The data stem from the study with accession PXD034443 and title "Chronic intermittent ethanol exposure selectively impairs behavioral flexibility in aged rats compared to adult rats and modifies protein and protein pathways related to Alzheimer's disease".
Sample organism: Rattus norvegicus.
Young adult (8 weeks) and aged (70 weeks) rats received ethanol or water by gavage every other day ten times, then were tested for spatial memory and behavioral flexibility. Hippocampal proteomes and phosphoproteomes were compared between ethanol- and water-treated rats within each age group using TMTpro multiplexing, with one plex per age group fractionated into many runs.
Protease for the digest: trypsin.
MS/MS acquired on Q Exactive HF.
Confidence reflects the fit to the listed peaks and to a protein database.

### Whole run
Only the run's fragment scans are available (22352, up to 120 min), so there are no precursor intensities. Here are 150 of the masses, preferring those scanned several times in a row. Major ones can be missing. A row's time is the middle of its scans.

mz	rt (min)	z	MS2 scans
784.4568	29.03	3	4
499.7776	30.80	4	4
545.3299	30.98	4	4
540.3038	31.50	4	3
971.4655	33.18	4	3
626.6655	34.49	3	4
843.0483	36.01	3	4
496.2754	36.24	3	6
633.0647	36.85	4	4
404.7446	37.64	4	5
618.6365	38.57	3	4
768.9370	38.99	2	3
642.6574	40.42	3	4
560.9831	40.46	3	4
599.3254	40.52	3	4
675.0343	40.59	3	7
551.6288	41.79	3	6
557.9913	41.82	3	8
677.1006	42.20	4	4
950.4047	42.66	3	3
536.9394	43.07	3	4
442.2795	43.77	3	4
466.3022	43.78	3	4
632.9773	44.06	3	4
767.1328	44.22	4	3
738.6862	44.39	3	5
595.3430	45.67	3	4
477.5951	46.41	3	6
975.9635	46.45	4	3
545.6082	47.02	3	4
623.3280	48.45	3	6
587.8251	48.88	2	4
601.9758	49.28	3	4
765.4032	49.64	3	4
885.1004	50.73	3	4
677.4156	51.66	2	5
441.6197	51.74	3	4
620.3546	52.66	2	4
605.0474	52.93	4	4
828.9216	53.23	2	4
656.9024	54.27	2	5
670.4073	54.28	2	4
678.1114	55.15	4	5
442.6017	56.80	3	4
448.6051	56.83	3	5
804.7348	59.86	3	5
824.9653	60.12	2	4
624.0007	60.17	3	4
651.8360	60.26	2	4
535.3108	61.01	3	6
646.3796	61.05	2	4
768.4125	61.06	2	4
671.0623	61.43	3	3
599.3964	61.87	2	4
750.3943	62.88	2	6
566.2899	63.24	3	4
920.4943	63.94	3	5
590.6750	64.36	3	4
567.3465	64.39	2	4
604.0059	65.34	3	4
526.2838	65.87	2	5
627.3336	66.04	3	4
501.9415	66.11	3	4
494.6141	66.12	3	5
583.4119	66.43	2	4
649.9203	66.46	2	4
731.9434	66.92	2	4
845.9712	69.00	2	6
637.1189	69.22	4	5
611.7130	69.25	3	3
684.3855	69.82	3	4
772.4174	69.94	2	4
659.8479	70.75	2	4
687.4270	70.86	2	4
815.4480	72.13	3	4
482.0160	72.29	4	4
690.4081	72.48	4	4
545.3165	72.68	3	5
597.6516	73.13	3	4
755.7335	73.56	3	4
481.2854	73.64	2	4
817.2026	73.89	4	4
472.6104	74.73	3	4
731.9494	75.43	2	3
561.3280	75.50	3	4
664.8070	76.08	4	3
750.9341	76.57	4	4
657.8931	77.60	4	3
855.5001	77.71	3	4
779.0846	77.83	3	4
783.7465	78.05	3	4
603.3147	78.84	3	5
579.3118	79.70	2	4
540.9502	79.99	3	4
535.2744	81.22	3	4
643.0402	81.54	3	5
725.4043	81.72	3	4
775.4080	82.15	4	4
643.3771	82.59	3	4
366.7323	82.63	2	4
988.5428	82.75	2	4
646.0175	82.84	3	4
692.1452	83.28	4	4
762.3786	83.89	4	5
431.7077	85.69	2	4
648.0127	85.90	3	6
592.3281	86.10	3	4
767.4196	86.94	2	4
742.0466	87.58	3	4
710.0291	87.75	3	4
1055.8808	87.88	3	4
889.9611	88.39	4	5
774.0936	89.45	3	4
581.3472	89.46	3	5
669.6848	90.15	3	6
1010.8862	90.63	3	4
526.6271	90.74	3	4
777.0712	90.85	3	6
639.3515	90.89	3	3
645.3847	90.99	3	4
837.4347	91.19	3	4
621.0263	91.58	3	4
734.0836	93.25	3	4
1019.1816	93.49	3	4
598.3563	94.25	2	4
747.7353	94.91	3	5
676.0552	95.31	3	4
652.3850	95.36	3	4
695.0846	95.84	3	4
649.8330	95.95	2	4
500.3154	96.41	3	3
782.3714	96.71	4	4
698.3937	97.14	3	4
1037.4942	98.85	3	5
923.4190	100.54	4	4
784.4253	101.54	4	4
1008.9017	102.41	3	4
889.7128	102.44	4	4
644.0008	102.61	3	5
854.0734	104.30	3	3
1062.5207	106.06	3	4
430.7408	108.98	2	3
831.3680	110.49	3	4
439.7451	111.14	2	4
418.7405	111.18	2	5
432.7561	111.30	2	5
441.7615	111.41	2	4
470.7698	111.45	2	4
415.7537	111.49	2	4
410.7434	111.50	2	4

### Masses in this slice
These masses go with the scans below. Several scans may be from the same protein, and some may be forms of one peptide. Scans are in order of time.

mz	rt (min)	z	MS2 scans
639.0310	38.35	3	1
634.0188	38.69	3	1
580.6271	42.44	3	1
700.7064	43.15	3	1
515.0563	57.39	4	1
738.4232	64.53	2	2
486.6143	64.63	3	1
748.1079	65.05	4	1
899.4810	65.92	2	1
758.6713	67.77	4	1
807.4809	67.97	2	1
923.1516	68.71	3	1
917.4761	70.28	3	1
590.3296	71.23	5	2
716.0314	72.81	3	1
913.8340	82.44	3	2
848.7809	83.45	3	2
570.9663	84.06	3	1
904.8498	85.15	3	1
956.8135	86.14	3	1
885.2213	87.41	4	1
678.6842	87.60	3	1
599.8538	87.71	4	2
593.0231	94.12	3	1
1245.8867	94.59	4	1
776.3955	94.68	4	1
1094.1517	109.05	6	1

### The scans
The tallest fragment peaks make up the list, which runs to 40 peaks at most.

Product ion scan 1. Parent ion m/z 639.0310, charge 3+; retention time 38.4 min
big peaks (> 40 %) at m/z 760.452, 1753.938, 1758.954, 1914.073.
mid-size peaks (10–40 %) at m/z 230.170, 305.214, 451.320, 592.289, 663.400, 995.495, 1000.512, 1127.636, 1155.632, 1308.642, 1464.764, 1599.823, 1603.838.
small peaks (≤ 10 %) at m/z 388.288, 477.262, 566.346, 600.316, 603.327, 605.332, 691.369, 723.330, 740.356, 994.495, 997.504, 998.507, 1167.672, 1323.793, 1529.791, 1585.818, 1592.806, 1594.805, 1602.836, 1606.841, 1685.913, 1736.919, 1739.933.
Assignments: {"451.320": "y1+ +K[+304.2071]", "566.346": "y2+ +D", "663.400": "y3+ +P", "760.452": "y4+ +P", "1323.793": "y6+ +MK[+304.2071]", "477.262": "b2+ +[+304.2071]-GN[+0.9840]", "592.289": "b3+ +D", "723.330": "b4+ +M", "1155.632": "b5+ +K[+304.2071]", "1464.764": "b8+ +PPD", "1127.636": "a5+", "305.214": "whole tag"}
Ranked matches:
* [+304.2071]-GN[+0.9840]DMK[+304.2071]PPDK[+304.2071]: 95%

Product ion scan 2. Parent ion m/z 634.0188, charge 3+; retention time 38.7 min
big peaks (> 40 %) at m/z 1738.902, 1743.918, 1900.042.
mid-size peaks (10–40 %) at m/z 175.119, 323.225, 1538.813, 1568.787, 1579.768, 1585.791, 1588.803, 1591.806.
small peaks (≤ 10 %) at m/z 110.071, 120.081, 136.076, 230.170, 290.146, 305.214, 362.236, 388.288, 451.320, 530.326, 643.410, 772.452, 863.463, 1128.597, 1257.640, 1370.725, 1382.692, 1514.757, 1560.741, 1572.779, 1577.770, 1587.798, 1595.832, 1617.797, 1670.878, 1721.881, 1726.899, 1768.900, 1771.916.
Assignments: {"175.119": "y1+ +R", "290.146": "y2+ +D", "1128.597": "y6+", "1257.640": "y7+ +E", "1370.725": "y8+ +L", "1538.813": "y10+ +PA", "362.236": "b1+ +[+304.2071]-G", "530.326": "b3+ +PA", "643.410": "b4+ +L", "772.452": "b5+ +E", "863.463": "b10++", "1900.042": "precursor+", "136.076": "imm. Y", "305.214": "whole tag"}
Ranked matches:
* [+304.2071]-GPALEYNK[+304.2071]EDR: 99%

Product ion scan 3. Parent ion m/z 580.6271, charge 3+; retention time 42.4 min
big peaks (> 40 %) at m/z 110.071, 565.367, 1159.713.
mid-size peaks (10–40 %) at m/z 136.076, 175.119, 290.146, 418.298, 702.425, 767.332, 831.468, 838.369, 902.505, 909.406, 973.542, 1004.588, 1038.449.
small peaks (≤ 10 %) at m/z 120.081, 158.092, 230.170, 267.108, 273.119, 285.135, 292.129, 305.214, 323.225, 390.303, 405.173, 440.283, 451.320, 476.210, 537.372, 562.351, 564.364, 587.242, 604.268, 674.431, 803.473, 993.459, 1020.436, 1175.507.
Assignments: {"175.119": "y1+ +R", "290.146": "y2+ +D", "405.173": "y3+ +D", "476.210": "y4+ +A", "604.268": "y5+ +Q", "767.332": "y6+ +Y", "838.369": "y7+ +A", "909.406": "y8+ +A", "1038.449": "y9+ +E", "1175.507": "y10+ +H", "418.298": "b1+ +[+304.2071]-L", "565.367": "b2+ +F", "702.425": "b3+ +H", "831.468": "b4+ +E", "902.505": "b5+ +A", "973.542": "b6+ +A", "158.092": "y1-NH3+", "273.119": "y2-NH3+", "587.242": "y5-NH3+", "1020.436": "y9-H2O+", "390.303": "a1+", "537.372": "a2+", "674.431": "a3+", "803.473": "a4+", "267.108": "int. HE", "285.135": "int. FH", "292.129": "int. YQ", "110.071": "imm. H", "120.081": "imm. F", "136.076": "imm. Y", "305.214": "whole tag"}
Ranked matches:
* [+304.2071]-LFHEAAYQADDR: 99%

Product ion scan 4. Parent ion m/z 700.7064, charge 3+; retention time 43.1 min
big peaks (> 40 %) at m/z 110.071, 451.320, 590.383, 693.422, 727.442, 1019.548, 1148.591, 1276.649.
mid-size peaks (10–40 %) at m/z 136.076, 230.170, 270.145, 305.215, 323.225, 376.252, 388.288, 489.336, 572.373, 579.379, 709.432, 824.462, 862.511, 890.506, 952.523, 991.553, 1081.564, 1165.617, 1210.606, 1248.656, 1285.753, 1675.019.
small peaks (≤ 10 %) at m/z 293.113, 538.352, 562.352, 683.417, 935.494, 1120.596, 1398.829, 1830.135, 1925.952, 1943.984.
Assignments: {"451.320": "y1+ +K[+304.2071]", "579.379": "y2+ +Q", "693.422": "y3+ +N", "824.462": "y4+ +M", "952.523": "y5+ +Q", "1081.564": "y6+ +E", "1210.606": "y7+ +E", "376.252": "b1+ +[+304.2071]-A", "489.336": "b2+ +I", "590.383": "b3+ +T", "727.442": "b4+ +H", "890.506": "b5+ +Y", "1019.548": "b6+ +E", "1148.591": "b7+ +E", "1276.649": "b8+ +Q", "562.352": "y2-NH3+", "935.494": "y5-NH3+", "572.373": "b3-H2O+", "709.432": "b4-H2O+", "862.511": "a5+", "991.553": "a6+", "1120.596": "a7+", "1248.656": "a8+", "293.113": "int. YE", "110.071": "imm. H", "136.076": "imm. Y", "305.215": "whole tag"}
Ranked matches:
* [+304.2071]-AITHYEEQMNQK[+304.2071]: 99%

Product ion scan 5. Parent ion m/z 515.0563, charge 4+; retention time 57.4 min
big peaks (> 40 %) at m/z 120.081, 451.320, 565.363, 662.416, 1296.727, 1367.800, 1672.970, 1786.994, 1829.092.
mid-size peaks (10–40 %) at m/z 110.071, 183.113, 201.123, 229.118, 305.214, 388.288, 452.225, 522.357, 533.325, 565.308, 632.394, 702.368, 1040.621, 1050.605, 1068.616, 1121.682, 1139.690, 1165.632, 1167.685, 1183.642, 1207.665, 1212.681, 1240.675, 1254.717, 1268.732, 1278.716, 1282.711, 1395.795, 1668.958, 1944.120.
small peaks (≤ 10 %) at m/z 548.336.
Assignments: {"451.320": "y1+ +K[+304.2071]", "565.363": "y2+ +N", "662.416": "y3+ +P", "533.325": "b2+ +[+304.2071]-LD", "1296.727": "b8+", "1395.795": "b9+ +V", "548.336": "y2-NH3+", "1278.716": "b8-H2O+", "1268.732": "a8+", "1367.800": "a9+", "120.081": "imm. F", "305.214": "whole tag"}
Ranked matches:
* [+304.2071]-LDFLRPYSVPNK[+304.2071]: 90%

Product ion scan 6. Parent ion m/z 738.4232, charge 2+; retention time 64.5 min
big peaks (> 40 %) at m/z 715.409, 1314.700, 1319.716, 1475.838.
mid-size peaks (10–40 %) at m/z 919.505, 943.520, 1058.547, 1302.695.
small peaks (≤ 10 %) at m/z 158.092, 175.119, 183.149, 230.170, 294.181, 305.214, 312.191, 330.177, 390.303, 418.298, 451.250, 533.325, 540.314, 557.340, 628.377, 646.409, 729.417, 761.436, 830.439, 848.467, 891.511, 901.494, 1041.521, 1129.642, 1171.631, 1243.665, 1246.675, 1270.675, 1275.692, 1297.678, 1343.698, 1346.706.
Assignments: {"175.119": "y1+ +R", "557.340": "y5+", "628.377": "y6+ +A", "715.409": "y7+ +S", "830.439": "y8+ +D", "943.520": "y9+ +I", "1058.547": "y10+ +D", "418.298": "b1+ +[+304.2071]-L", "533.325": "b2+ +D", "646.409": "b3+ +I", "761.436": "b4+ +D", "848.467": "b5+ +S", "919.505": "b6+ +A", "1129.642": "b8+ +PI", "158.092": "y1-NH3+", "330.177": "y3-NH3+", "540.314": "y5-NH3+", "1041.521": "y10-NH3+", "901.494": "b6-H2O+", "390.303": "a1+", "891.511": "a6+", "729.417": "precursor-H2O++", "1475.838": "precursor+", "294.181": "int. PIT-H2O", "312.191": "int. PIT", "305.214": "whole tag"}
Ranked matches:
* [+304.2071]-LDIDSAPITAR: 99%

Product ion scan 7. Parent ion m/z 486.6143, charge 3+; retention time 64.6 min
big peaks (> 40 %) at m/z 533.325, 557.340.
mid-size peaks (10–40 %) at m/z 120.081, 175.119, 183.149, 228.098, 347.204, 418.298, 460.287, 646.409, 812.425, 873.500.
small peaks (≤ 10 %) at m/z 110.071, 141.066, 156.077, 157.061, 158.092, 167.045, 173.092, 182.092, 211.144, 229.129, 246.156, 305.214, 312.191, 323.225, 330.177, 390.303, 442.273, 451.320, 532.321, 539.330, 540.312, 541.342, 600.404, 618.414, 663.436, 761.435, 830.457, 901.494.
Compared with scan 6, the neutral mass is about 18.01 Da lighter. Shared peaks include scan 6's b1+, b2+, b3+, b4+, y1+ and y5+. Moved by the same mass: that scan's b5+ to 830.457, b6+ to 901.494, y8+ to 812.425.
Assignments: {"175.119": "y1+ +R", "246.156": "y2+ +A", "347.204": "y3+ +T", "460.287": "y4+ +I", "557.340": "y5+ +P", "812.425": "y8+ +DS[-18.0106]A", "418.298": "b1+ +[+304.2071]-L", "533.325": "b2+ +D", "646.409": "b3+ +I", "761.435": "b4+ +D", "830.457": "b5+ +S[-18.0106]", "901.494": "b6+ +A", "158.092": "y1-NH3+", "229.129": "y2-NH3+", "330.177": "y3-NH3+", "442.273": "y4-H2O+", "539.330": "y5-H2O+", "540.312": "y5-NH3+", "390.303": "a1+", "618.414": "a3+", "873.500": "a6+", "141.066": "int. S[-18.0106]A", "173.092": "int. TA", "183.149": "int. PI-CO", "211.144": "int. PI", "312.191": "int. PIT", "305.214": "whole tag"}
Ranked matches:
* [+304.2071]-LDIDS[-18.0106]APITAR: 85%
* none of these: 15%

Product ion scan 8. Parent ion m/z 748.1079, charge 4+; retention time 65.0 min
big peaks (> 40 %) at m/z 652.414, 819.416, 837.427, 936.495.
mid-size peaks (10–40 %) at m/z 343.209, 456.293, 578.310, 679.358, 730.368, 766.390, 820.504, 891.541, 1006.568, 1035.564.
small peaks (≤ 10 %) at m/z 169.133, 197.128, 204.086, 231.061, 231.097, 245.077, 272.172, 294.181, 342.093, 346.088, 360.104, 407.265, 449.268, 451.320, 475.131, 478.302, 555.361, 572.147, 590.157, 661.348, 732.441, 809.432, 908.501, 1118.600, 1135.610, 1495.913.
Assignments: {"272.172": "y2+ +PR", "343.209": "y3+ +A", "456.293": "y4+ +I", "555.361": "y5+ +V", "652.414": "y6+ +P", "820.504": "y8+ +AP", "891.541": "y9+ +A", "1006.568": "y10+ +D", "1135.610": "y11+ +E", "449.268": "b2+ +[+304.2071]-GS", "578.310": "b3+ +E", "679.358": "b4+ +T", "766.390": "b5+ +S", "837.427": "b6+ +A", "936.495": "b7+ +V", "1035.564": "b8+ +V", "732.441": "y7-NH3+", "661.348": "b4-H2O+", "819.416": "b6-H2O+", "1118.600": "b9-H2O+", "809.432": "a6+", "908.501": "a7+", "169.133": "int. PV-CO", "197.128": "int. PV", "231.061": "int. DD", "231.097": "int. ET", "245.077": "int. ED", "294.181": "int. PPV", "342.093": "int. EDD-H2O", "346.088": "int. DDD", "360.104": "int. EDD", "407.265": "int. PPVI", "475.131": "int. EDDD", "478.302": "int. PPVIA"}
Ranked matches:
* [+304.2071]-GSETSAVVTEEDDDDEDAAPPVIAPR: 99%

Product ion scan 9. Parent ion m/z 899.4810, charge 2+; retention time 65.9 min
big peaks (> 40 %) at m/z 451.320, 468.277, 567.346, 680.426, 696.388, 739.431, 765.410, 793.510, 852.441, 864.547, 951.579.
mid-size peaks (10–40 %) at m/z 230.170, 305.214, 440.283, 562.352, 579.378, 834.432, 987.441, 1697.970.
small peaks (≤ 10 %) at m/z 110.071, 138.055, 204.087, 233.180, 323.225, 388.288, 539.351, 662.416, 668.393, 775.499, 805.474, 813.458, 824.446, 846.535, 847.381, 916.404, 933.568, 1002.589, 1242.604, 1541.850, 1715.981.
Assignments: {"451.320": "y1+ +K[+304.2071]", "579.378": "y2+ +Q", "680.426": "y3+ +T", "793.510": "y4+ +L", "864.547": "y5+ +A", "951.579": "y6+ +S", "468.277": "b1+ +[+304.2071]-Y", "567.346": "b2+ +V", "696.388": "b3+ +E", "847.381": "b4+ +C[+47.9847]", "562.352": "y2-NH3+", "662.416": "y3-H2O+", "775.499": "y4-H2O+", "846.535": "y5-H2O+", "933.568": "y6-H2O+", "916.404": "b5-H2O+", "987.441": "b6-H2O+", "440.283": "a1+", "539.351": "a2+", "668.393": "a3+", "305.214": "whole tag"}
Ranked matches:
* [+304.2071]-YVEC[+47.9847]SALTQK[+304.2071]: 90%

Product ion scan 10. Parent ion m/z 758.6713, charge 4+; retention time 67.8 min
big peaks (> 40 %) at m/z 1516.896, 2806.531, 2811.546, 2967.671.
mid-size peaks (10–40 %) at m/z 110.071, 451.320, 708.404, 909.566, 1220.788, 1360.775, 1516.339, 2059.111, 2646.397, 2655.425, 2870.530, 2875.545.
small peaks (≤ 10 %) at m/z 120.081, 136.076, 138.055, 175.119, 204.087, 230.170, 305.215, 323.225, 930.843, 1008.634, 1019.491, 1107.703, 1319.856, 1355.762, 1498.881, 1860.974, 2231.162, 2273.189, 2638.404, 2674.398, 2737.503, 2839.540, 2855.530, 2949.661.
Assignments: {"175.119": "y1+ +R", "909.566": "b3+ +[+304.2071]-K[+304.2071]GD", "1008.634": "b4+ +V", "1107.703": "b5+ +V", "1220.788": "b6+ +I", "1319.856": "b7+ +V", "1355.762": "b20++", "1860.974": "y17-CH4SO+", "2059.111": "y19-CH4SO+", "2231.162": "y21-CH4SO+", "2839.540": "b21-H2O+", "1516.339": "precursor++", "120.081": "imm. F", "305.215": "whole tag"}
Ranked matches:
* [+304.2071]-K[+304.2071]GDVVIVLTGWRP[+15.9949]GSGFTNTM[+15.9949]R: 25%
* [+304.2071]-K[+304.2071]GDVVIVLTGW[+15.9949]RPGSGFTNTM[+15.9949]R: 10%
* none of these: 65%

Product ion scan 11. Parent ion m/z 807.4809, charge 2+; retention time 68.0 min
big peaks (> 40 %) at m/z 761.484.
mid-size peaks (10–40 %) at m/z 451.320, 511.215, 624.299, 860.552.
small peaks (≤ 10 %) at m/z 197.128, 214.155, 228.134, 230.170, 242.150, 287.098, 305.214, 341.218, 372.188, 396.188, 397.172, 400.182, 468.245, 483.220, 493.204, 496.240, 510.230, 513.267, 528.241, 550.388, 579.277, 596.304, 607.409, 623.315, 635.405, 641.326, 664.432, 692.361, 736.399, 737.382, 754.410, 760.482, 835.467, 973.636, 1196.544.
Assignments: {"451.320": "y1+ +K[+304.2071]", "550.388": "y2+ +V", "607.409": "y3+ +G", "664.432": "y4+ +G", "761.484": "y5+ +P", "860.552": "y6+ +V", "973.636": "y7+ +I", "242.150": "b2+ +QI", "528.241": "b5+ +GDN", "641.326": "b6+ +L", "754.410": "b7+ +I", "396.188": "b4-H2O+", "397.172": "b4-NH3+", "510.230": "b5-H2O+", "511.215": "b5-NH3+", "623.315": "b6-H2O+", "624.299": "b6-NH3+", "736.399": "b7-H2O+", "737.382": "b7-NH3+", "835.467": "b8-H2O+", "214.155": "a2+", "197.128": "int. VP", "228.134": "int. NL", "287.098": "int. GDN", "341.218": "int. NLI", "400.182": "int. IGDN", "305.214": "whole tag"}
Ranked matches:
* QIGDNLIVPGGVK[+304.2071]: 99%

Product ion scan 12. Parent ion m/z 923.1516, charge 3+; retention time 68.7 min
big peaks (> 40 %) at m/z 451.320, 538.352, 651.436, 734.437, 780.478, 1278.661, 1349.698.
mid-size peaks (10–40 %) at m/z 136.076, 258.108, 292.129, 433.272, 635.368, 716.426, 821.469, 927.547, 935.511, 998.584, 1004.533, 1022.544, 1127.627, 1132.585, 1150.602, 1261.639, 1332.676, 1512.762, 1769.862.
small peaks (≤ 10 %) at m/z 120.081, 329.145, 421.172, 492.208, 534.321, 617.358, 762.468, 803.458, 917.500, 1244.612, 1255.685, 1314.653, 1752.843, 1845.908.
Assignments: {"451.320": "y1+ +K[+304.2071]", "538.352": "y2+ +S", "651.436": "y3+ +I", "780.478": "y4+ +E", "927.547": "y5+ +F", "998.584": "y6+ +A", "1127.627": "y7+ +E", "1255.685": "y8+ +Q", "433.272": "b1+ +[+304.2071]-Q", "534.321": "b2+ +T", "635.368": "b3+ +T", "734.437": "b4+ +V", "821.469": "b5+ +S", "935.511": "b6+ +N", "1022.544": "b7+ +S", "1150.602": "b8+ +Q", "1278.661": "b9+ +Q", "1349.698": "b10+ +A", "1512.762": "b11+ +Y", "1769.862": "b13+ +QE", "762.468": "y4-H2O+", "617.358": "b3-H2O+", "716.426": "b4-H2O+", "803.458": "b5-H2O+", "917.500": "b6-H2O+", "1004.533": "b7-H2O+", "1132.585": "b8-H2O+", "1261.639": "b9-NH3+", "1332.676": "b10-NH3+", "1752.843": "b13-NH3+", "258.108": "int. QE", "292.129": "int. YQ", "329.145": "int. QEA", "421.172": "int. YQE", "492.208": "int. AYQE", "120.081": "imm. F", "136.076": "imm. Y"}
Ranked matches:
* [+304.2071]-QTTVSNSQQAYQEAFEISK[+304.2071]: 99%

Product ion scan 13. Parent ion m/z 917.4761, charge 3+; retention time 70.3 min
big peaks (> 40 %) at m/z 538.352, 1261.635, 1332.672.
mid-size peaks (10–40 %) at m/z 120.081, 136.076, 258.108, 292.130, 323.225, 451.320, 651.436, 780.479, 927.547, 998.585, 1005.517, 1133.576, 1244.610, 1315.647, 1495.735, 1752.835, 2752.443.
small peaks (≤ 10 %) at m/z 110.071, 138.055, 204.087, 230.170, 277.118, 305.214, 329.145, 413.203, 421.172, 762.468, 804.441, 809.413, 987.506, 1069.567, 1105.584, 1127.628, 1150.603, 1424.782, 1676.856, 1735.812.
Assignments: {"451.320": "y1+ +K[+304.2071]", "538.352": "y2+ +S", "651.436": "y3+ +I", "780.479": "y4+ +E", "927.547": "y5+ +F", "998.585": "y6+ +A", "1127.628": "y7+ +E", "804.441": "b5+", "1005.517": "b7+ +NS", "1133.576": "b8+ +Q", "1261.635": "b9+ +Q", "1332.672": "b10+ +A", "1495.735": "b11+ +Y", "1752.835": "b13+ +QE", "762.468": "y4-H2O+", "987.506": "b7-H2O+", "1244.610": "b9-NH3+", "1315.647": "b10-NH3+", "1735.812": "b13-NH3+", "1105.584": "a8+", "258.108": "int. QE", "277.118": "int. FE", "292.130": "int. YQ", "329.145": "int. QEA", "421.172": "int. YQE", "120.081": "imm. F", "136.076": "imm. Y", "305.214": "whole tag"}
Ranked matches:
* [+304.2071]-Q[-17.0265]TTVSNSQQAYQEAFEISK[+304.2071]: 45%
* [+304.2071]-QTTVSN[-17.0265]SQQAYQEAFEISK[+304.2071]: 25%
* none of these: 30%

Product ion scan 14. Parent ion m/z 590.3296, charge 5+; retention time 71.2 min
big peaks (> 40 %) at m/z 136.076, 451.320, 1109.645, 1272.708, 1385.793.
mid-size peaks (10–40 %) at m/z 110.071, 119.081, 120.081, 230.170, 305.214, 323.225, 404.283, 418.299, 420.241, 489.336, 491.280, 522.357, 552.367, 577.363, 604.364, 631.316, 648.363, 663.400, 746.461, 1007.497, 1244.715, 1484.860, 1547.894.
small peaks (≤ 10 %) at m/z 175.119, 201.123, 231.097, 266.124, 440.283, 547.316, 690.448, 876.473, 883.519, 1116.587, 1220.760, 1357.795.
Assignments: {"451.320": "y1+ +K[+304.2071]", "577.363": "y3+ +GS[-18.0106]", "690.448": "y4+ +L", "1109.645": "b5+", "1272.708": "b6+ +Y", "1385.793": "b7+ +L", "1484.860": "b8+ +V", "1244.715": "a6+", "1357.795": "a7+", "201.123": "int. VT", "231.097": "int. TE", "136.076": "imm. Y", "305.214": "whole tag"}
Ranked matches:
* [+304.2071]-EK[+304.2071]GADYLVTEVENGGSLGS[-18.0106]K[+304.2071]: 40%
* none of these: 60%

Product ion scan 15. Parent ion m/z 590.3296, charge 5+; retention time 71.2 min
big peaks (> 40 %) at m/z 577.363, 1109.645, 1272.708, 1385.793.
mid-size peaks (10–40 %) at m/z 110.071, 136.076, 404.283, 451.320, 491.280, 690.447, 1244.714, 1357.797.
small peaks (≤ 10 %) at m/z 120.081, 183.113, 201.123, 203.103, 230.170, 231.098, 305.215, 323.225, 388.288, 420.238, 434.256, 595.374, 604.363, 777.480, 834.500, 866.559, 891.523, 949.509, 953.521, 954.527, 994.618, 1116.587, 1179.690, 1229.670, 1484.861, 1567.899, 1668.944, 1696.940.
Assignments: {"451.320": "y1+ +K[+304.2071]", "577.363": "y3+ +GS[-18.0106]", "690.447": "y4+ +L", "777.480": "y5+ +S", "834.500": "y6+ +G", "891.523": "y7+ +G", "434.256": "b1+ +[+304.2071]-E", "866.559": "b2+ +K[+304.2071]", "994.618": "b4+ +GA", "1109.645": "b5+ +D", "1272.708": "b6+ +Y", "1385.793": "b7+ +L", "1484.861": "b8+ +V", "1116.587": "y9-H2O+", "1567.899": "b9-H2O+", "1696.940": "b10-H2O+", "1244.714": "a6+", "1357.797": "a7+", "183.113": "int. VT-H2O", "201.123": "int. VT", "203.103": "int. TE-CO", "231.098": "int. TE", "136.076": "imm. Y", "305.215": "whole tag"}
Ranked matches:
* [+304.2071]-EK[+304.2071]GADYLVTEVENGGSLGS[-18.0106]K[+304.2071]: 85%
* none of these: 15%

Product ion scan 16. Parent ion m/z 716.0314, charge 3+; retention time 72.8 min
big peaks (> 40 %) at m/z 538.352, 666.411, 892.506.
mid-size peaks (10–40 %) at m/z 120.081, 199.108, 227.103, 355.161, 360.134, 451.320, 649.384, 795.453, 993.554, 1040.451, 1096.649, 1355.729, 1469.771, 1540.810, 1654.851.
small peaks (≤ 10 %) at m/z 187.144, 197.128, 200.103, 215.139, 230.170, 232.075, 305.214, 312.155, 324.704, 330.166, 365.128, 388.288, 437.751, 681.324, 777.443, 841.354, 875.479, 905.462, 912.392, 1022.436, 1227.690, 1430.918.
Assignments: {"451.320": "y1+ +K[+304.2071]", "538.352": "y2+ +S", "666.411": "y3+ +Q", "795.453": "y4+ +E", "892.506": "y5+ +P", "993.554": "y6+ +T", "215.139": "b2+ +LT", "330.166": "b3+ +D", "681.324": "b6+ +FGF", "841.354": "b7+ +C[+57.0215]", "912.392": "b8+ +A", "1040.451": "b9+ +Q", "649.384": "y3-NH3+", "324.704": "y3-H2O++", "777.443": "y4-H2O+", "875.479": "y5-NH3+", "437.751": "y5-H2O++", "197.128": "b2-H2O+", "312.155": "b3-H2O+", "1022.436": "b9-H2O+", "187.144": "a2+", "199.108": "int. TP", "200.103": "int. AQ", "227.103": "int. PE", "232.075": "int. C[+57.0215]A", "355.161": "int. PEQ", "360.134": "int. C[+57.0215]AQ", "365.128": "int. GFC[+57.0215]", "120.081": "imm. F", "305.214": "whole tag"}
Ranked matches:
* LTDFGFC[+57.0215]AQITPEQSK[+304.2071]: 99%

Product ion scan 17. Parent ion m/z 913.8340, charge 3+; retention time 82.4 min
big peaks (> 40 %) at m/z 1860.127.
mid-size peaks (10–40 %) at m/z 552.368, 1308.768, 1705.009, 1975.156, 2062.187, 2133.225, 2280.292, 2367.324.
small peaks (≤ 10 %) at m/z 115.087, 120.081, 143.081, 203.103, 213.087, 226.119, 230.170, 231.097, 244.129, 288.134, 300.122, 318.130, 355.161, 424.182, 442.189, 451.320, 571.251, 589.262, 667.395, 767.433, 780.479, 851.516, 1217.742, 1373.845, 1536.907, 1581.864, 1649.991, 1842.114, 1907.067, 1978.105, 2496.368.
Assignments: {"451.320": "y1+ +K[+304.2071]", "552.368": "y2+ +T", "667.395": "y3+ +D", "780.479": "y4+ +L", "851.516": "y5+ +A", "1217.742": "y9+", "1373.845": "y10+ +R", "1536.907": "y11+ +Y", "1649.991": "y12+ +L", "1860.127": "y14+ +PI", "1975.156": "y15+ +D", "2062.187": "y16+ +S", "2133.225": "y17+ +A", "2280.292": "y18+ +F", "2367.324": "y19+ +S", "2496.368": "y20+ +E", "143.081": "b2+ +AA", "244.129": "b3+ +T", "1842.114": "y14-H2O+", "226.119": "b3-H2O+", "355.161": "b4-H2O+", "442.189": "b5-H2O+", "589.262": "b6-H2O+", "115.087": "a2+", "203.103": "int. TE-CO", "213.087": "int. DP", "231.097": "int. TE", "300.122": "int. SDP", "318.130": "int. TES", "120.081": "imm. F"}
Ranked matches:
* AATESFASDPILYRPVAVALDTK[+304.2071]: 99%

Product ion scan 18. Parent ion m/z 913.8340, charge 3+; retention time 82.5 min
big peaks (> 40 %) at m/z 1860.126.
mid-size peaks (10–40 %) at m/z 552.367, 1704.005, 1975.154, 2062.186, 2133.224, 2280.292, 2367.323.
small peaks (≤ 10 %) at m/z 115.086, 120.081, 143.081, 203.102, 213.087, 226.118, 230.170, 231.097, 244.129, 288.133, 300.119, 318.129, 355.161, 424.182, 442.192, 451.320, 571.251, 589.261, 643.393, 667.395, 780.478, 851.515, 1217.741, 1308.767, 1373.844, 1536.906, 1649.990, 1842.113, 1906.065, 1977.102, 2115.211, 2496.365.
The same precursor as scan 17 and at about the same time. The peaks in common include that scan's y12+, y14+, y15+, y16+, y17+, y18+, y19+ and y20+.
Assignments: {"451.320": "y1+ +K[+304.2071]", "552.367": "y2+ +T", "667.395": "y3+ +D", "780.478": "y4+ +L", "851.515": "y5+ +A", "1217.741": "y9+", "1373.844": "y10+ +R", "1536.906": "y11+ +Y", "1649.990": "y12+ +L", "1860.126": "y14+ +PI", "1975.154": "y15+ +D", "2062.186": "y16+ +S", "2133.224": "y17+ +A", "2280.292": "y18+ +F", "2367.323": "y19+ +S", "2496.365": "y20+ +E", "143.081": "b2+ +AA", "244.129": "b3+ +T", "1842.113": "y14-H2O+", "2115.211": "y17-H2O+", "226.118": "b3-H2O+", "355.161": "b4-H2O+", "442.192": "b5-H2O+", "589.261": "b6-H2O+", "115.086": "a2+", "203.102": "int. TE-CO", "213.087": "int. DP", "231.097": "int. TE", "300.119": "int. SDP", "318.129": "int. TES", "643.393": "int. PILYR", "120.081": "imm. F"}
Ranked matches:
* AATESFASDPILYRPVAVALDTK[+304.2071]: 99%

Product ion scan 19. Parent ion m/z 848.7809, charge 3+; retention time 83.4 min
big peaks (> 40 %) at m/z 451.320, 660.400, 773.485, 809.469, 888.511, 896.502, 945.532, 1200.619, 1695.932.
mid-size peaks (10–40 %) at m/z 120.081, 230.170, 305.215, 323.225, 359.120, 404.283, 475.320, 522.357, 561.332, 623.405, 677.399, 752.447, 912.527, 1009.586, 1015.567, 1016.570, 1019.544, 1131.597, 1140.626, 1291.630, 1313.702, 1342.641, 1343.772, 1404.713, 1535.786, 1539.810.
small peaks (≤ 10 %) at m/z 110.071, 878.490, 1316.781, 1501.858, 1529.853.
Assignments: {"451.320": "y1+ +K[+304.2071]", "522.357": "y2+ +A", "623.405": "y3+ +T", "752.447": "y4+ +E", "809.469": "y5+ +G", "896.502": "y6+ +S", "1009.586": "y7+ +L", "1140.626": "y8+ +M", "561.332": "b3+ +[+304.2071]-ANA", "660.400": "b4+ +V", "773.485": "b5+ +L", "888.511": "b6+ +D", "945.532": "b7+ +G", "1016.570": "b8+ +A", "1131.597": "b9+ +D", "1291.630": "b10+ +C[+57.0215]", "1404.713": "b11+ +I", "878.490": "y6-H2O+", "359.120": "int. DGAD", "305.215": "whole tag"}
Ranked matches:
* [+304.2071]-ANAVLDGADC[+57.0215]IMLSGETAK[+304.2071]: 99%

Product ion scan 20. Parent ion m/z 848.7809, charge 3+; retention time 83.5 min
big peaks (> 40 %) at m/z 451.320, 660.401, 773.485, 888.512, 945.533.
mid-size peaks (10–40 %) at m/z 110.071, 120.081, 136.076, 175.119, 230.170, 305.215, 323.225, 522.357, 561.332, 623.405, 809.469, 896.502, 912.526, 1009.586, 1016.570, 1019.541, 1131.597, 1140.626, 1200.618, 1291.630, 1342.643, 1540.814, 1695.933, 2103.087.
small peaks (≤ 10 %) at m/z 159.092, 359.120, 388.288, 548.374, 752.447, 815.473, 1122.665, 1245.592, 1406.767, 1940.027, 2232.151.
Same precursor as scan 19 and at about the same time. Shared peaks include that scan's y1+, y2+, y3+, y4+, y5+, y6+, y7+ and y8+.
Assignments: {"451.320": "y1+ +K[+304.2071]", "522.357": "y2+ +A", "623.405": "y3+ +T", "752.447": "y4+ +E", "809.469": "y5+ +G", "896.502": "y6+ +S", "1009.586": "y7+ +L", "1140.626": "y8+ +M", "561.332": "b3+ +[+304.2071]-ANA", "660.401": "b4+ +V", "773.485": "b5+ +L", "888.512": "b6+ +D", "945.533": "b7+ +G", "1016.570": "b8+ +A", "1131.597": "b9+ +D", "1291.630": "b10+ +C[+57.0215]", "359.120": "int. DGAD", "305.215": "whole tag"}
Ranked matches:
* [+304.2071]-ANAVLDGADC[+57.0215]IMLSGETAK[+304.2071]: 99%

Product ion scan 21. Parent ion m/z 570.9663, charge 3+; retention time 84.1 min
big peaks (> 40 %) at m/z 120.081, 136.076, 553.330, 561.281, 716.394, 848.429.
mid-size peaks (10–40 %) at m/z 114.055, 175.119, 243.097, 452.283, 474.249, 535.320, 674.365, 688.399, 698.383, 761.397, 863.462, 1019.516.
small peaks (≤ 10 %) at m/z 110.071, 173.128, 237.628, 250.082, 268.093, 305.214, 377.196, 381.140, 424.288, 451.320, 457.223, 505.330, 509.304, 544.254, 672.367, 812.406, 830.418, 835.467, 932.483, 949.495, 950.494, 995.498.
Assignments: {"175.119": "y1+ +R", "377.196": "y3+ +MA", "474.249": "y4+ +P", "237.628": "y4++", "561.281": "y5+ +S", "674.365": "y6+ +L", "761.397": "y7+ +S", "848.429": "y8+ +S", "995.498": "y9+ +F", "452.283": "b1+ +[+304.2071]-F", "553.330": "b2+ +T", "716.394": "b3+ +Y", "863.462": "b4+ +F", "950.494": "b5+ +S", "457.223": "y4-NH3+", "544.254": "y5-NH3+", "830.418": "y8-H2O+", "535.320": "b2-H2O+", "698.383": "b3-H2O+", "932.483": "b5-H2O+", "1019.516": "b6-H2O+", "424.288": "a1+", "688.399": "a3+", "835.467": "a4+", "120.081": "imm. F", "136.076": "imm. Y", "305.214": "whole tag"}
Ranked matches:
* [+304.2071]-FTYFSSLSPMAR: 99%

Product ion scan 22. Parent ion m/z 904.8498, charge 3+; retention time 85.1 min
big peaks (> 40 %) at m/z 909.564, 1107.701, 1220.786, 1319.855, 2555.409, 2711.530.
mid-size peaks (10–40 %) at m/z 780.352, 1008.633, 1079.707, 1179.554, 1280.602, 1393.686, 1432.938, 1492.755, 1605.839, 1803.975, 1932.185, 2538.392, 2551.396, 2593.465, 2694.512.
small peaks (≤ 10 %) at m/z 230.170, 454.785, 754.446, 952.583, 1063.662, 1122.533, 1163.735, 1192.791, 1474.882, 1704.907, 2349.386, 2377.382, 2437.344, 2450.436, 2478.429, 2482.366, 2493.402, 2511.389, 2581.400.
Assignments: {"780.352": "y8+", "1122.533": "y10+ +WR", "1179.554": "y11+ +G", "1280.602": "y12+ +T", "1393.686": "y13+ +L", "1492.755": "y14+ +V", "1605.839": "y15+ +I", "1704.907": "y16+ +V", "1803.975": "y17+ +V", "909.564": "b3+ +[+304.2071]-K[+304.2071]GD", "1008.633": "b4+ +V", "1107.701": "b5+ +V", "1220.786": "b6+ +I", "1319.855": "b7+ +V", "1432.938": "b8+ +L", "2593.465": "b19+", "1079.707": "a5+", "1192.791": "a6+"}
Ranked matches:
* [+304.2071]-K[+304.2071]GDVVIVLTGWRPGSGFTNT: 99%

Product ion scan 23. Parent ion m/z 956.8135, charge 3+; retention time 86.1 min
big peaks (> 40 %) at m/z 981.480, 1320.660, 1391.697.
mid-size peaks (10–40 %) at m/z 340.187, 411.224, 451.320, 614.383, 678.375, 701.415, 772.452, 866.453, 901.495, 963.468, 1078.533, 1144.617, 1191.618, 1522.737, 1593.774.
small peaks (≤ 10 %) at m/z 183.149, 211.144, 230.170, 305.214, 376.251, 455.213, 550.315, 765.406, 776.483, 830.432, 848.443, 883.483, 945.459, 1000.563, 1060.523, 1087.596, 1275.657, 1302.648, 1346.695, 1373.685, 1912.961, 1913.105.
Assignments: {"451.320": "y1+ +K[+304.2071]", "614.383": "y2+ +Y", "701.415": "y3+ +S", "772.452": "y4+ +A", "901.495": "y5+ +E", "1000.563": "y6+ +V", "1087.596": "y7+ +S", "1144.617": "y8+ +G", "1275.657": "y9+ +M", "1346.695": "y10+ +A", "376.251": "b1+ +[+304.2071]-A", "550.315": "b3+ +SS", "678.375": "b4+ +Q", "765.406": "b5+ +S", "866.453": "b6+ +T", "981.480": "b7+ +D", "1078.533": "b8+ +P", "1191.618": "b9+ +L", "1320.660": "b10+ +E", "1391.697": "b11+ +A", "1522.737": "b12+ +M", "1593.774": "b13+ +A", "883.483": "y5-H2O+", "848.443": "b6-H2O+", "963.468": "b7-H2O+", "1060.523": "b8-H2O+", "1302.648": "b10-H2O+", "1373.685": "b11-H2O+", "183.149": "int. PL-CO", "211.144": "int. PL", "340.187": "int. PLE", "411.224": "int. PLEA", "455.213": "int. DPLE", "305.214": "whole tag"}
Ranked matches:
* [+304.2071]-ASSQSTDPLEAMAMGSVEASYK[+304.2071]: 99%

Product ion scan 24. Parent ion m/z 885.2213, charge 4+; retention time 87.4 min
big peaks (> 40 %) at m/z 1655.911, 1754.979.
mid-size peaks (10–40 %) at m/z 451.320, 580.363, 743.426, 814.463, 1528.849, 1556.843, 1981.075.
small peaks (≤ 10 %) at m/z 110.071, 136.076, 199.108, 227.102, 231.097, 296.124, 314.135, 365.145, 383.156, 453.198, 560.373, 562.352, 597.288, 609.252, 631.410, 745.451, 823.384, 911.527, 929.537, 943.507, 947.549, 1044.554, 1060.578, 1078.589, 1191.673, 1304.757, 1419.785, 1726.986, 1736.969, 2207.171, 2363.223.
Assignments: {"451.320": "y1+ +K[+304.2071]", "580.363": "y2+ +E", "743.426": "y3+ +Y", "814.463": "y4+ +A", "943.507": "y5+ +E", "1044.554": "y6+ +T", "560.373": "b3+ +[+304.2071]-AAL", "631.410": "b4+ +A", "745.451": "b6+ +GG", "947.549": "b8+ +TT", "1078.589": "b9+ +M", "1191.673": "b10+ +I", "1304.757": "b11+ +I", "1419.785": "b12+ +D", "1556.843": "b13+ +H", "1655.911": "b14+ +V", "1754.979": "b15+ +V", "1981.075": "b17+ +PE", "2207.171": "b19+ +PE", "562.352": "y2-H2O+", "929.537": "b8-H2O+", "1060.578": "b9-H2O+", "1736.969": "b15-H2O+", "2363.223": "b21-H2O+", "1528.849": "a13+", "1726.986": "a15+", "199.108": "int. PE-CO", "227.102": "int. PE", "231.097": "int. TE", "296.124": "int. PES-H2O", "314.135": "int. PES", "453.198": "int. PEPE", "110.071": "imm. H", "136.076": "imm. Y"}
Ranked matches:
* [+304.2071]-AALAGGTTMIIDHVVPEPESSLTEAYEK[+304.2071]: 99%

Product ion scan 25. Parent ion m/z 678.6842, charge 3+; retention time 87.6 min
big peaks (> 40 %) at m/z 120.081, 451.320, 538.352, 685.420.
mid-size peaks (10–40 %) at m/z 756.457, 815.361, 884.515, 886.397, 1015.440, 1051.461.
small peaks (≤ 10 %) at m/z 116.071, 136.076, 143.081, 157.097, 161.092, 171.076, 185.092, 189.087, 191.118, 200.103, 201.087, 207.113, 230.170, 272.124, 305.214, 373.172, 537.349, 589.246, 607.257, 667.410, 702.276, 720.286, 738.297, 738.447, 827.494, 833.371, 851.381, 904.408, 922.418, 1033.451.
Assignments: {"451.320": "y1+ +K[+304.2071]", "538.352": "y2+ +S", "685.420": "y3+ +F", "756.457": "y4+ +A", "827.494": "y5+ +A", "884.515": "y6+ +G", "189.087": "b2+ +ST", "607.257": "b6+", "738.297": "b7+ +M", "851.381": "b8+ +I", "922.418": "b9+ +A", "1051.461": "b10+ +E", "667.410": "y3-H2O+", "738.447": "y4-H2O+", "171.076": "b2-H2O+", "272.124": "b3-H2O+", "373.172": "b4-H2O+", "589.246": "b6-H2O+", "720.286": "b7-H2O+", "833.371": "b8-H2O+", "904.408": "b9-H2O+", "1033.451": "b10-H2O+", "161.092": "a2+", "143.081": "int. AA", "157.097": "int. VG", "200.103": "int. GAA", "201.087": "int. AE", "120.081": "imm. F", "305.214": "whole tag"}
Ranked matches:
* STTTTDMIAEVGAAFSK[+304.2071]: 99%

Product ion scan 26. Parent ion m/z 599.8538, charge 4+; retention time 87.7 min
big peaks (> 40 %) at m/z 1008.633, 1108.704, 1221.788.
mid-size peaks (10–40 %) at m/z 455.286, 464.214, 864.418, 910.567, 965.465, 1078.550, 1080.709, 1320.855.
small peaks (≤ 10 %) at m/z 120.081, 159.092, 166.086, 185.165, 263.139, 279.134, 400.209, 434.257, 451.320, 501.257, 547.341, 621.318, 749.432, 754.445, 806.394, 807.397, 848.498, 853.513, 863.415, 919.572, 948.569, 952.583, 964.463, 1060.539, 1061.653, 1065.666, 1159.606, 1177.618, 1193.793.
Relative to scan 22, this peptide measures about 316.14 Da lighter. The peaks in common include scan 22's b4+. Moved by the same mass: that scan's y8+ to 464.214 (y5+ here), y10+ to 806.394 (y7+ here), y11+ to 863.415 (y8+ here), y12+ to 964.463 (y9+ here).
Assignments: {"166.086": "y1+ +F", "464.214": "y5+", "806.394": "y7+ +WR", "863.415": "y8+ +G", "964.463": "y9+ +T", "455.286": "b3++ +[+304.2071]-K[+304.2071]GD", "1008.633": "b4+ +V", "400.209": "int. GWR", "501.257": "int. TGWR", "120.081": "imm. F", "159.092": "imm. W"}
Ranked matches:
* [+304.2071]-K[+304.2071]GDVVIVLTGWRPGSGF: 90%

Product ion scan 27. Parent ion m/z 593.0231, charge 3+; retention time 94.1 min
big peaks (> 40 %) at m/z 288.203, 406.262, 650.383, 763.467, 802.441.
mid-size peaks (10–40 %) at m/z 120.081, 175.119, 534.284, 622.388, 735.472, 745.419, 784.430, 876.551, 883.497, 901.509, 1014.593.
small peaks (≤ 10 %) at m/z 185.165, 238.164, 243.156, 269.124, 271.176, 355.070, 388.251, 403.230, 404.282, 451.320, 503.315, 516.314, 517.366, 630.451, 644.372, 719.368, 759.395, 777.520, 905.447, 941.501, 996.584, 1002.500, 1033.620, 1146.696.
Assignments: {"175.119": "y1+ +R", "288.203": "y2+ +L", "403.230": "y3+ +D", "516.314": "y4+ +I", "644.372": "y5+ +Q", "745.419": "y6+ +T", "802.441": "y7+ +G", "901.509": "y8+ +V", "1014.593": "y9+ +L", "406.262": "b1+ +[+304.2071]-T", "503.315": "b2+ +P", "650.383": "b3+ +F", "763.467": "b4+ +L", "876.551": "b5+ +L", "271.176": "y2-NH3+", "784.430": "y7-H2O+", "883.497": "y8-H2O+", "996.584": "y9-H2O+", "622.388": "a3+", "735.472": "a4+", "120.081": "imm. F"}
Ranked matches:
* [+304.2071]-TPFLLVGTQIDLR: 99%

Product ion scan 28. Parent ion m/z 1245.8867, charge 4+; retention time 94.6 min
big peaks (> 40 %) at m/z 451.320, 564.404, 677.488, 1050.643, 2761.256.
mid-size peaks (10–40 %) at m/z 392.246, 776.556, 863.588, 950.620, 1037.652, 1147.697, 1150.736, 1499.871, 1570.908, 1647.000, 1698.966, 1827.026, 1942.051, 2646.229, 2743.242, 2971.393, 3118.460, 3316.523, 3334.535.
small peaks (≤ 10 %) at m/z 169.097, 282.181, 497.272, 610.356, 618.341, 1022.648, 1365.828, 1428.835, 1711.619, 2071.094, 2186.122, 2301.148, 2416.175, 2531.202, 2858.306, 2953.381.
Assignments: {"451.320": "y1+ +K[+304.2071]", "564.404": "y2+ +L", "677.488": "y3+ +L", "776.556": "y4+ +V", "863.588": "y5+ +S", "950.620": "y6+ +S", "1037.652": "y7+ +S", "1150.736": "y8+ +I", "1365.828": "y10+ +SQ", "1647.000": "y13+ +PAL", "392.246": "b1+ +[+304.2071]-S", "618.341": "b3+ +PE", "1050.643": "b4+ +K[+304.2071]", "1147.697": "b5+ +P", "1428.835": "b8+ +PPS", "1499.871": "b9+ +A", "1570.908": "b10+ +A", "1698.966": "b11+ +Q", "1827.026": "b12+ +Q", "1942.051": "b13+ +D", "2071.094": "b14+ +E", "2186.122": "b15+ +D", "2301.148": "b16+ +D", "2416.175": "b17+ +D", "2531.202": "b18+ +D", "2646.229": "b19+ +D", "2761.256": "b20+ +D", "2858.306": "b21+ +P", "2971.393": "b22+ +L", "3118.460": "b23+ +F", "3334.535": "b25+ +SE", "2743.242": "b20-H2O+", "2953.381": "b22-H2O+", "3316.523": "b25-H2O+", "1022.648": "a4+", "169.097": "int. PA", "282.181": "int. PAL", "497.272": "int. PALSQ", "610.356": "int. PALSQI"}
Ranked matches:
* [+304.2071]-SPEK[+304.2071]PPPSAAQQDEDDDDDDPLFSEPALSQISSSVLLK[+304.2071]: 99%

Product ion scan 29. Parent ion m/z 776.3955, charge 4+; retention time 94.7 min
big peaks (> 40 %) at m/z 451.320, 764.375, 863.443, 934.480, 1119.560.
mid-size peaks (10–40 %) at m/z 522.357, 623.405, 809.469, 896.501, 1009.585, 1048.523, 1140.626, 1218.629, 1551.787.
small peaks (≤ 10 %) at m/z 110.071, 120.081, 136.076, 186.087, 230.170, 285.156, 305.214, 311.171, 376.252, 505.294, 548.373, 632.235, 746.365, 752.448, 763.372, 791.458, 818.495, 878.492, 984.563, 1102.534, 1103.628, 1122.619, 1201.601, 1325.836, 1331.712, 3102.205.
Against scan 19, the neutral mass is about 558.23 Da heavier. The peaks in common include that scan's y1+, y2+, y3+, y4+, y5+, y6+, y7+ and y8+. Shifted by that mass: that scan's b3+ to 1119.560 (b9+ here), b4+ to 1218.629 (b10+ here), b5+ to 1331.712 (b11+ here).
Assignments: {"451.320": "y1+ +K[+304.2071]", "522.357": "y2+ +A", "623.405": "y3+ +T", "752.448": "y4+ +E", "809.469": "y5+ +G", "896.501": "y6+ +S", "1009.585": "y7+ +L", "1140.626": "y8+ +M", "376.252": "b1+ +[+304.2071]-A", "505.294": "b2+ +E", "764.375": "b5+ +GSD", "863.443": "b6+ +V", "934.480": "b7+ +A", "1048.523": "b8+ +N", "1119.560": "b9+ +A", "1218.629": "b10+ +V", "1331.712": "b11+ +L", "791.458": "y5-H2O+", "878.492": "y6-H2O+", "1122.619": "y8-H2O+", "746.365": "b5-H2O+", "1102.534": "b9-NH3+", "1201.601": "b10-NH3+", "1551.787": "precursor++", "186.087": "int. AN", "285.156": "int. VAN", "305.214": "whole tag"}
Ranked matches:
* [+304.2071]-AEGSDVANAVLDGADC[+57.0215]IMLSGETAK[+304.2071]: 99%

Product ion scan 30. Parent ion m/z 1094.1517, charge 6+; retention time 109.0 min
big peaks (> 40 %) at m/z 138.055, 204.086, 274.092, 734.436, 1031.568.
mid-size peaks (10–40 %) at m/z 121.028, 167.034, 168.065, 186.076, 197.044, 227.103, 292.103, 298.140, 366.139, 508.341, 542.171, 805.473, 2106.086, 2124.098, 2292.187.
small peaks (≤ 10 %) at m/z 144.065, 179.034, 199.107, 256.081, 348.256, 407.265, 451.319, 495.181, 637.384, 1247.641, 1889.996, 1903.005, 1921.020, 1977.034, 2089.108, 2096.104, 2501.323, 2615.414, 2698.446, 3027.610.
Assignments: none made
Ranked matches: unidentified

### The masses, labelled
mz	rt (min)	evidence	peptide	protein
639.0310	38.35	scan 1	[+304.2071]-GN[+0.9840]DMK[+304.2071]PPDK[+304.2071]	Gprin1
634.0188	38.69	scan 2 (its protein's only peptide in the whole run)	[+304.2071]-GPALEYNK[+304.2071]EDR	Ildr2 (rests on one peptide)
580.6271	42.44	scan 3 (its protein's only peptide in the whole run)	[+304.2071]-LFHEAAYQADDR	Slc4a3 (rests on one peptide)
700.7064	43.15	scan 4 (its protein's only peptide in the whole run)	[+304.2071]-AITHYEEQMNQK[+304.2071]	Gbp2 (rests on one peptide)
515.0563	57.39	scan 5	[+304.2071]-LDFLRPYSVPNK[+304.2071]	Psmb7
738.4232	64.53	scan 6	[+304.2071]-LDIDSAPITAR	Pkm
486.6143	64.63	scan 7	[+304.2071]-LDIDS[-18.0106]APITAR	Pkm
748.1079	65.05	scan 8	[+304.2071]-GSETSAVVTEEDDDDEDAAPPVIAPR	Pak2
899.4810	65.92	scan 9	[+304.2071]-YVEC[+47.9847]SALTQK[+304.2071]	Cdc42 (or a close relative)
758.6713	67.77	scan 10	[+304.2071]-K[+304.2071]GDVVIVLTGWRP[+15.9949]GSGFTNTM[+15.9949]R (only a guess)	Pkm, if the peptide is right
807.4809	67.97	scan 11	QIGDNLIVPGGVK[+304.2071]	Dpysl3
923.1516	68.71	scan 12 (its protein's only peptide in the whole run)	[+304.2071]-QTTVSNSQQAYQEAFEISK[+304.2071]	Ywhab (rests on one peptide)
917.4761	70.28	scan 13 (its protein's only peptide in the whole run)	[+304.2071]-Q[-17.0265]TTVSNSQQAYQEAFEISK[+304.2071] (only a guess)	Ywhab, if the peptide is right (rests on one peptide)
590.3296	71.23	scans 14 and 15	[+304.2071]-EK[+304.2071]GADYLVTEVENGGSLGS[-18.0106]K[+304.2071]	Pkm
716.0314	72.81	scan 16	LTDFGFC[+57.0215]AQITPEQSK[+304.2071]	Pak2 (or a close relative)
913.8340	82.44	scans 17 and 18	AATESFASDPILYRPVAVALDTK[+304.2071]	Pkm
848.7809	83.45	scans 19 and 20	[+304.2071]-ANAVLDGADC[+57.0215]IMLSGETAK[+304.2071]	Pkm (or a close relative)
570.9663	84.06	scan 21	[+304.2071]-FTYFSSLSPMAR	C19h1orf198
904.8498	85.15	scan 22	[+304.2071]-K[+304.2071]GDVVIVLTGWRPGSGFTNT	Pkm
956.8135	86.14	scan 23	[+304.2071]-ASSQSTDPLEAMAMGSVEASYK[+304.2071]	Pkm
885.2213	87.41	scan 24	[+304.2071]-AALAGGTTMIIDHVVPEPESSLTEAYEK[+304.2071]	Dpysl3
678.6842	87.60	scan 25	STTTTDMIAEVGAAFSK[+304.2071]	Naxd
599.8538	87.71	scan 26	[+304.2071]-K[+304.2071]GDVVIVLTGWRPGSGF	Pkm
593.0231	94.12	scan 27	[+304.2071]-TPFLLVGTQIDLR	Cdc42
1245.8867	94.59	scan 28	[+304.2071]-SPEK[+304.2071]PPPSAAQQDEDDDDDDPLFSEPALSQISSSVLLK[+304.2071]	C19h1orf198
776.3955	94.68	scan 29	[+304.2071]-AEGSDVANAVLDGADC[+57.0215]IMLSGETAK[+304.2071]	Pkm
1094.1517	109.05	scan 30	unknown	-

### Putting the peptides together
- Scans 6, 7, 15, 17, 18, 19, 20, 22, 23, 26 and 29: 8 peptides of Pyruvate kinase PKM (Pkm, P11980). These scans cover residues 33-43, 93-115, 187-206, 343-367, 401-422 and 505-524 of its 531 residues. 1 of the peptides could also come from a close relative. Scans 10 and 14 may belong here too.
- Scans 8 and 16: 2 peptides of Serine/threonine-protein kinase PAK 2 (Pak2, Q64303). These scans cover residues 161-186 and 384-399 of its 524 residues. 1 of the peptides could also come from a close relative.
- Scans 9 and 27: 2 peptides of Cell division control protein 42 homolog (Cdc42, Q8CFN2). These scans cover residues 108-120 and 154-163 of its 191 residues. 1 of the peptides could also come from a close relative.
- Scans 11 and 24: 2 peptides of Dihydropyrimidinase-related protein 3 (Dpysl3, Q62952). These scans cover residues 44-56 and 95-122 of its 570 residues.
- Scans 21 and 28: 2 peptides of Similar to human chromosome 1 open reading frame 198 (C19h1orf198, D3ZY47). These scans cover residues 30-41 and 278-315 of its 324 residues.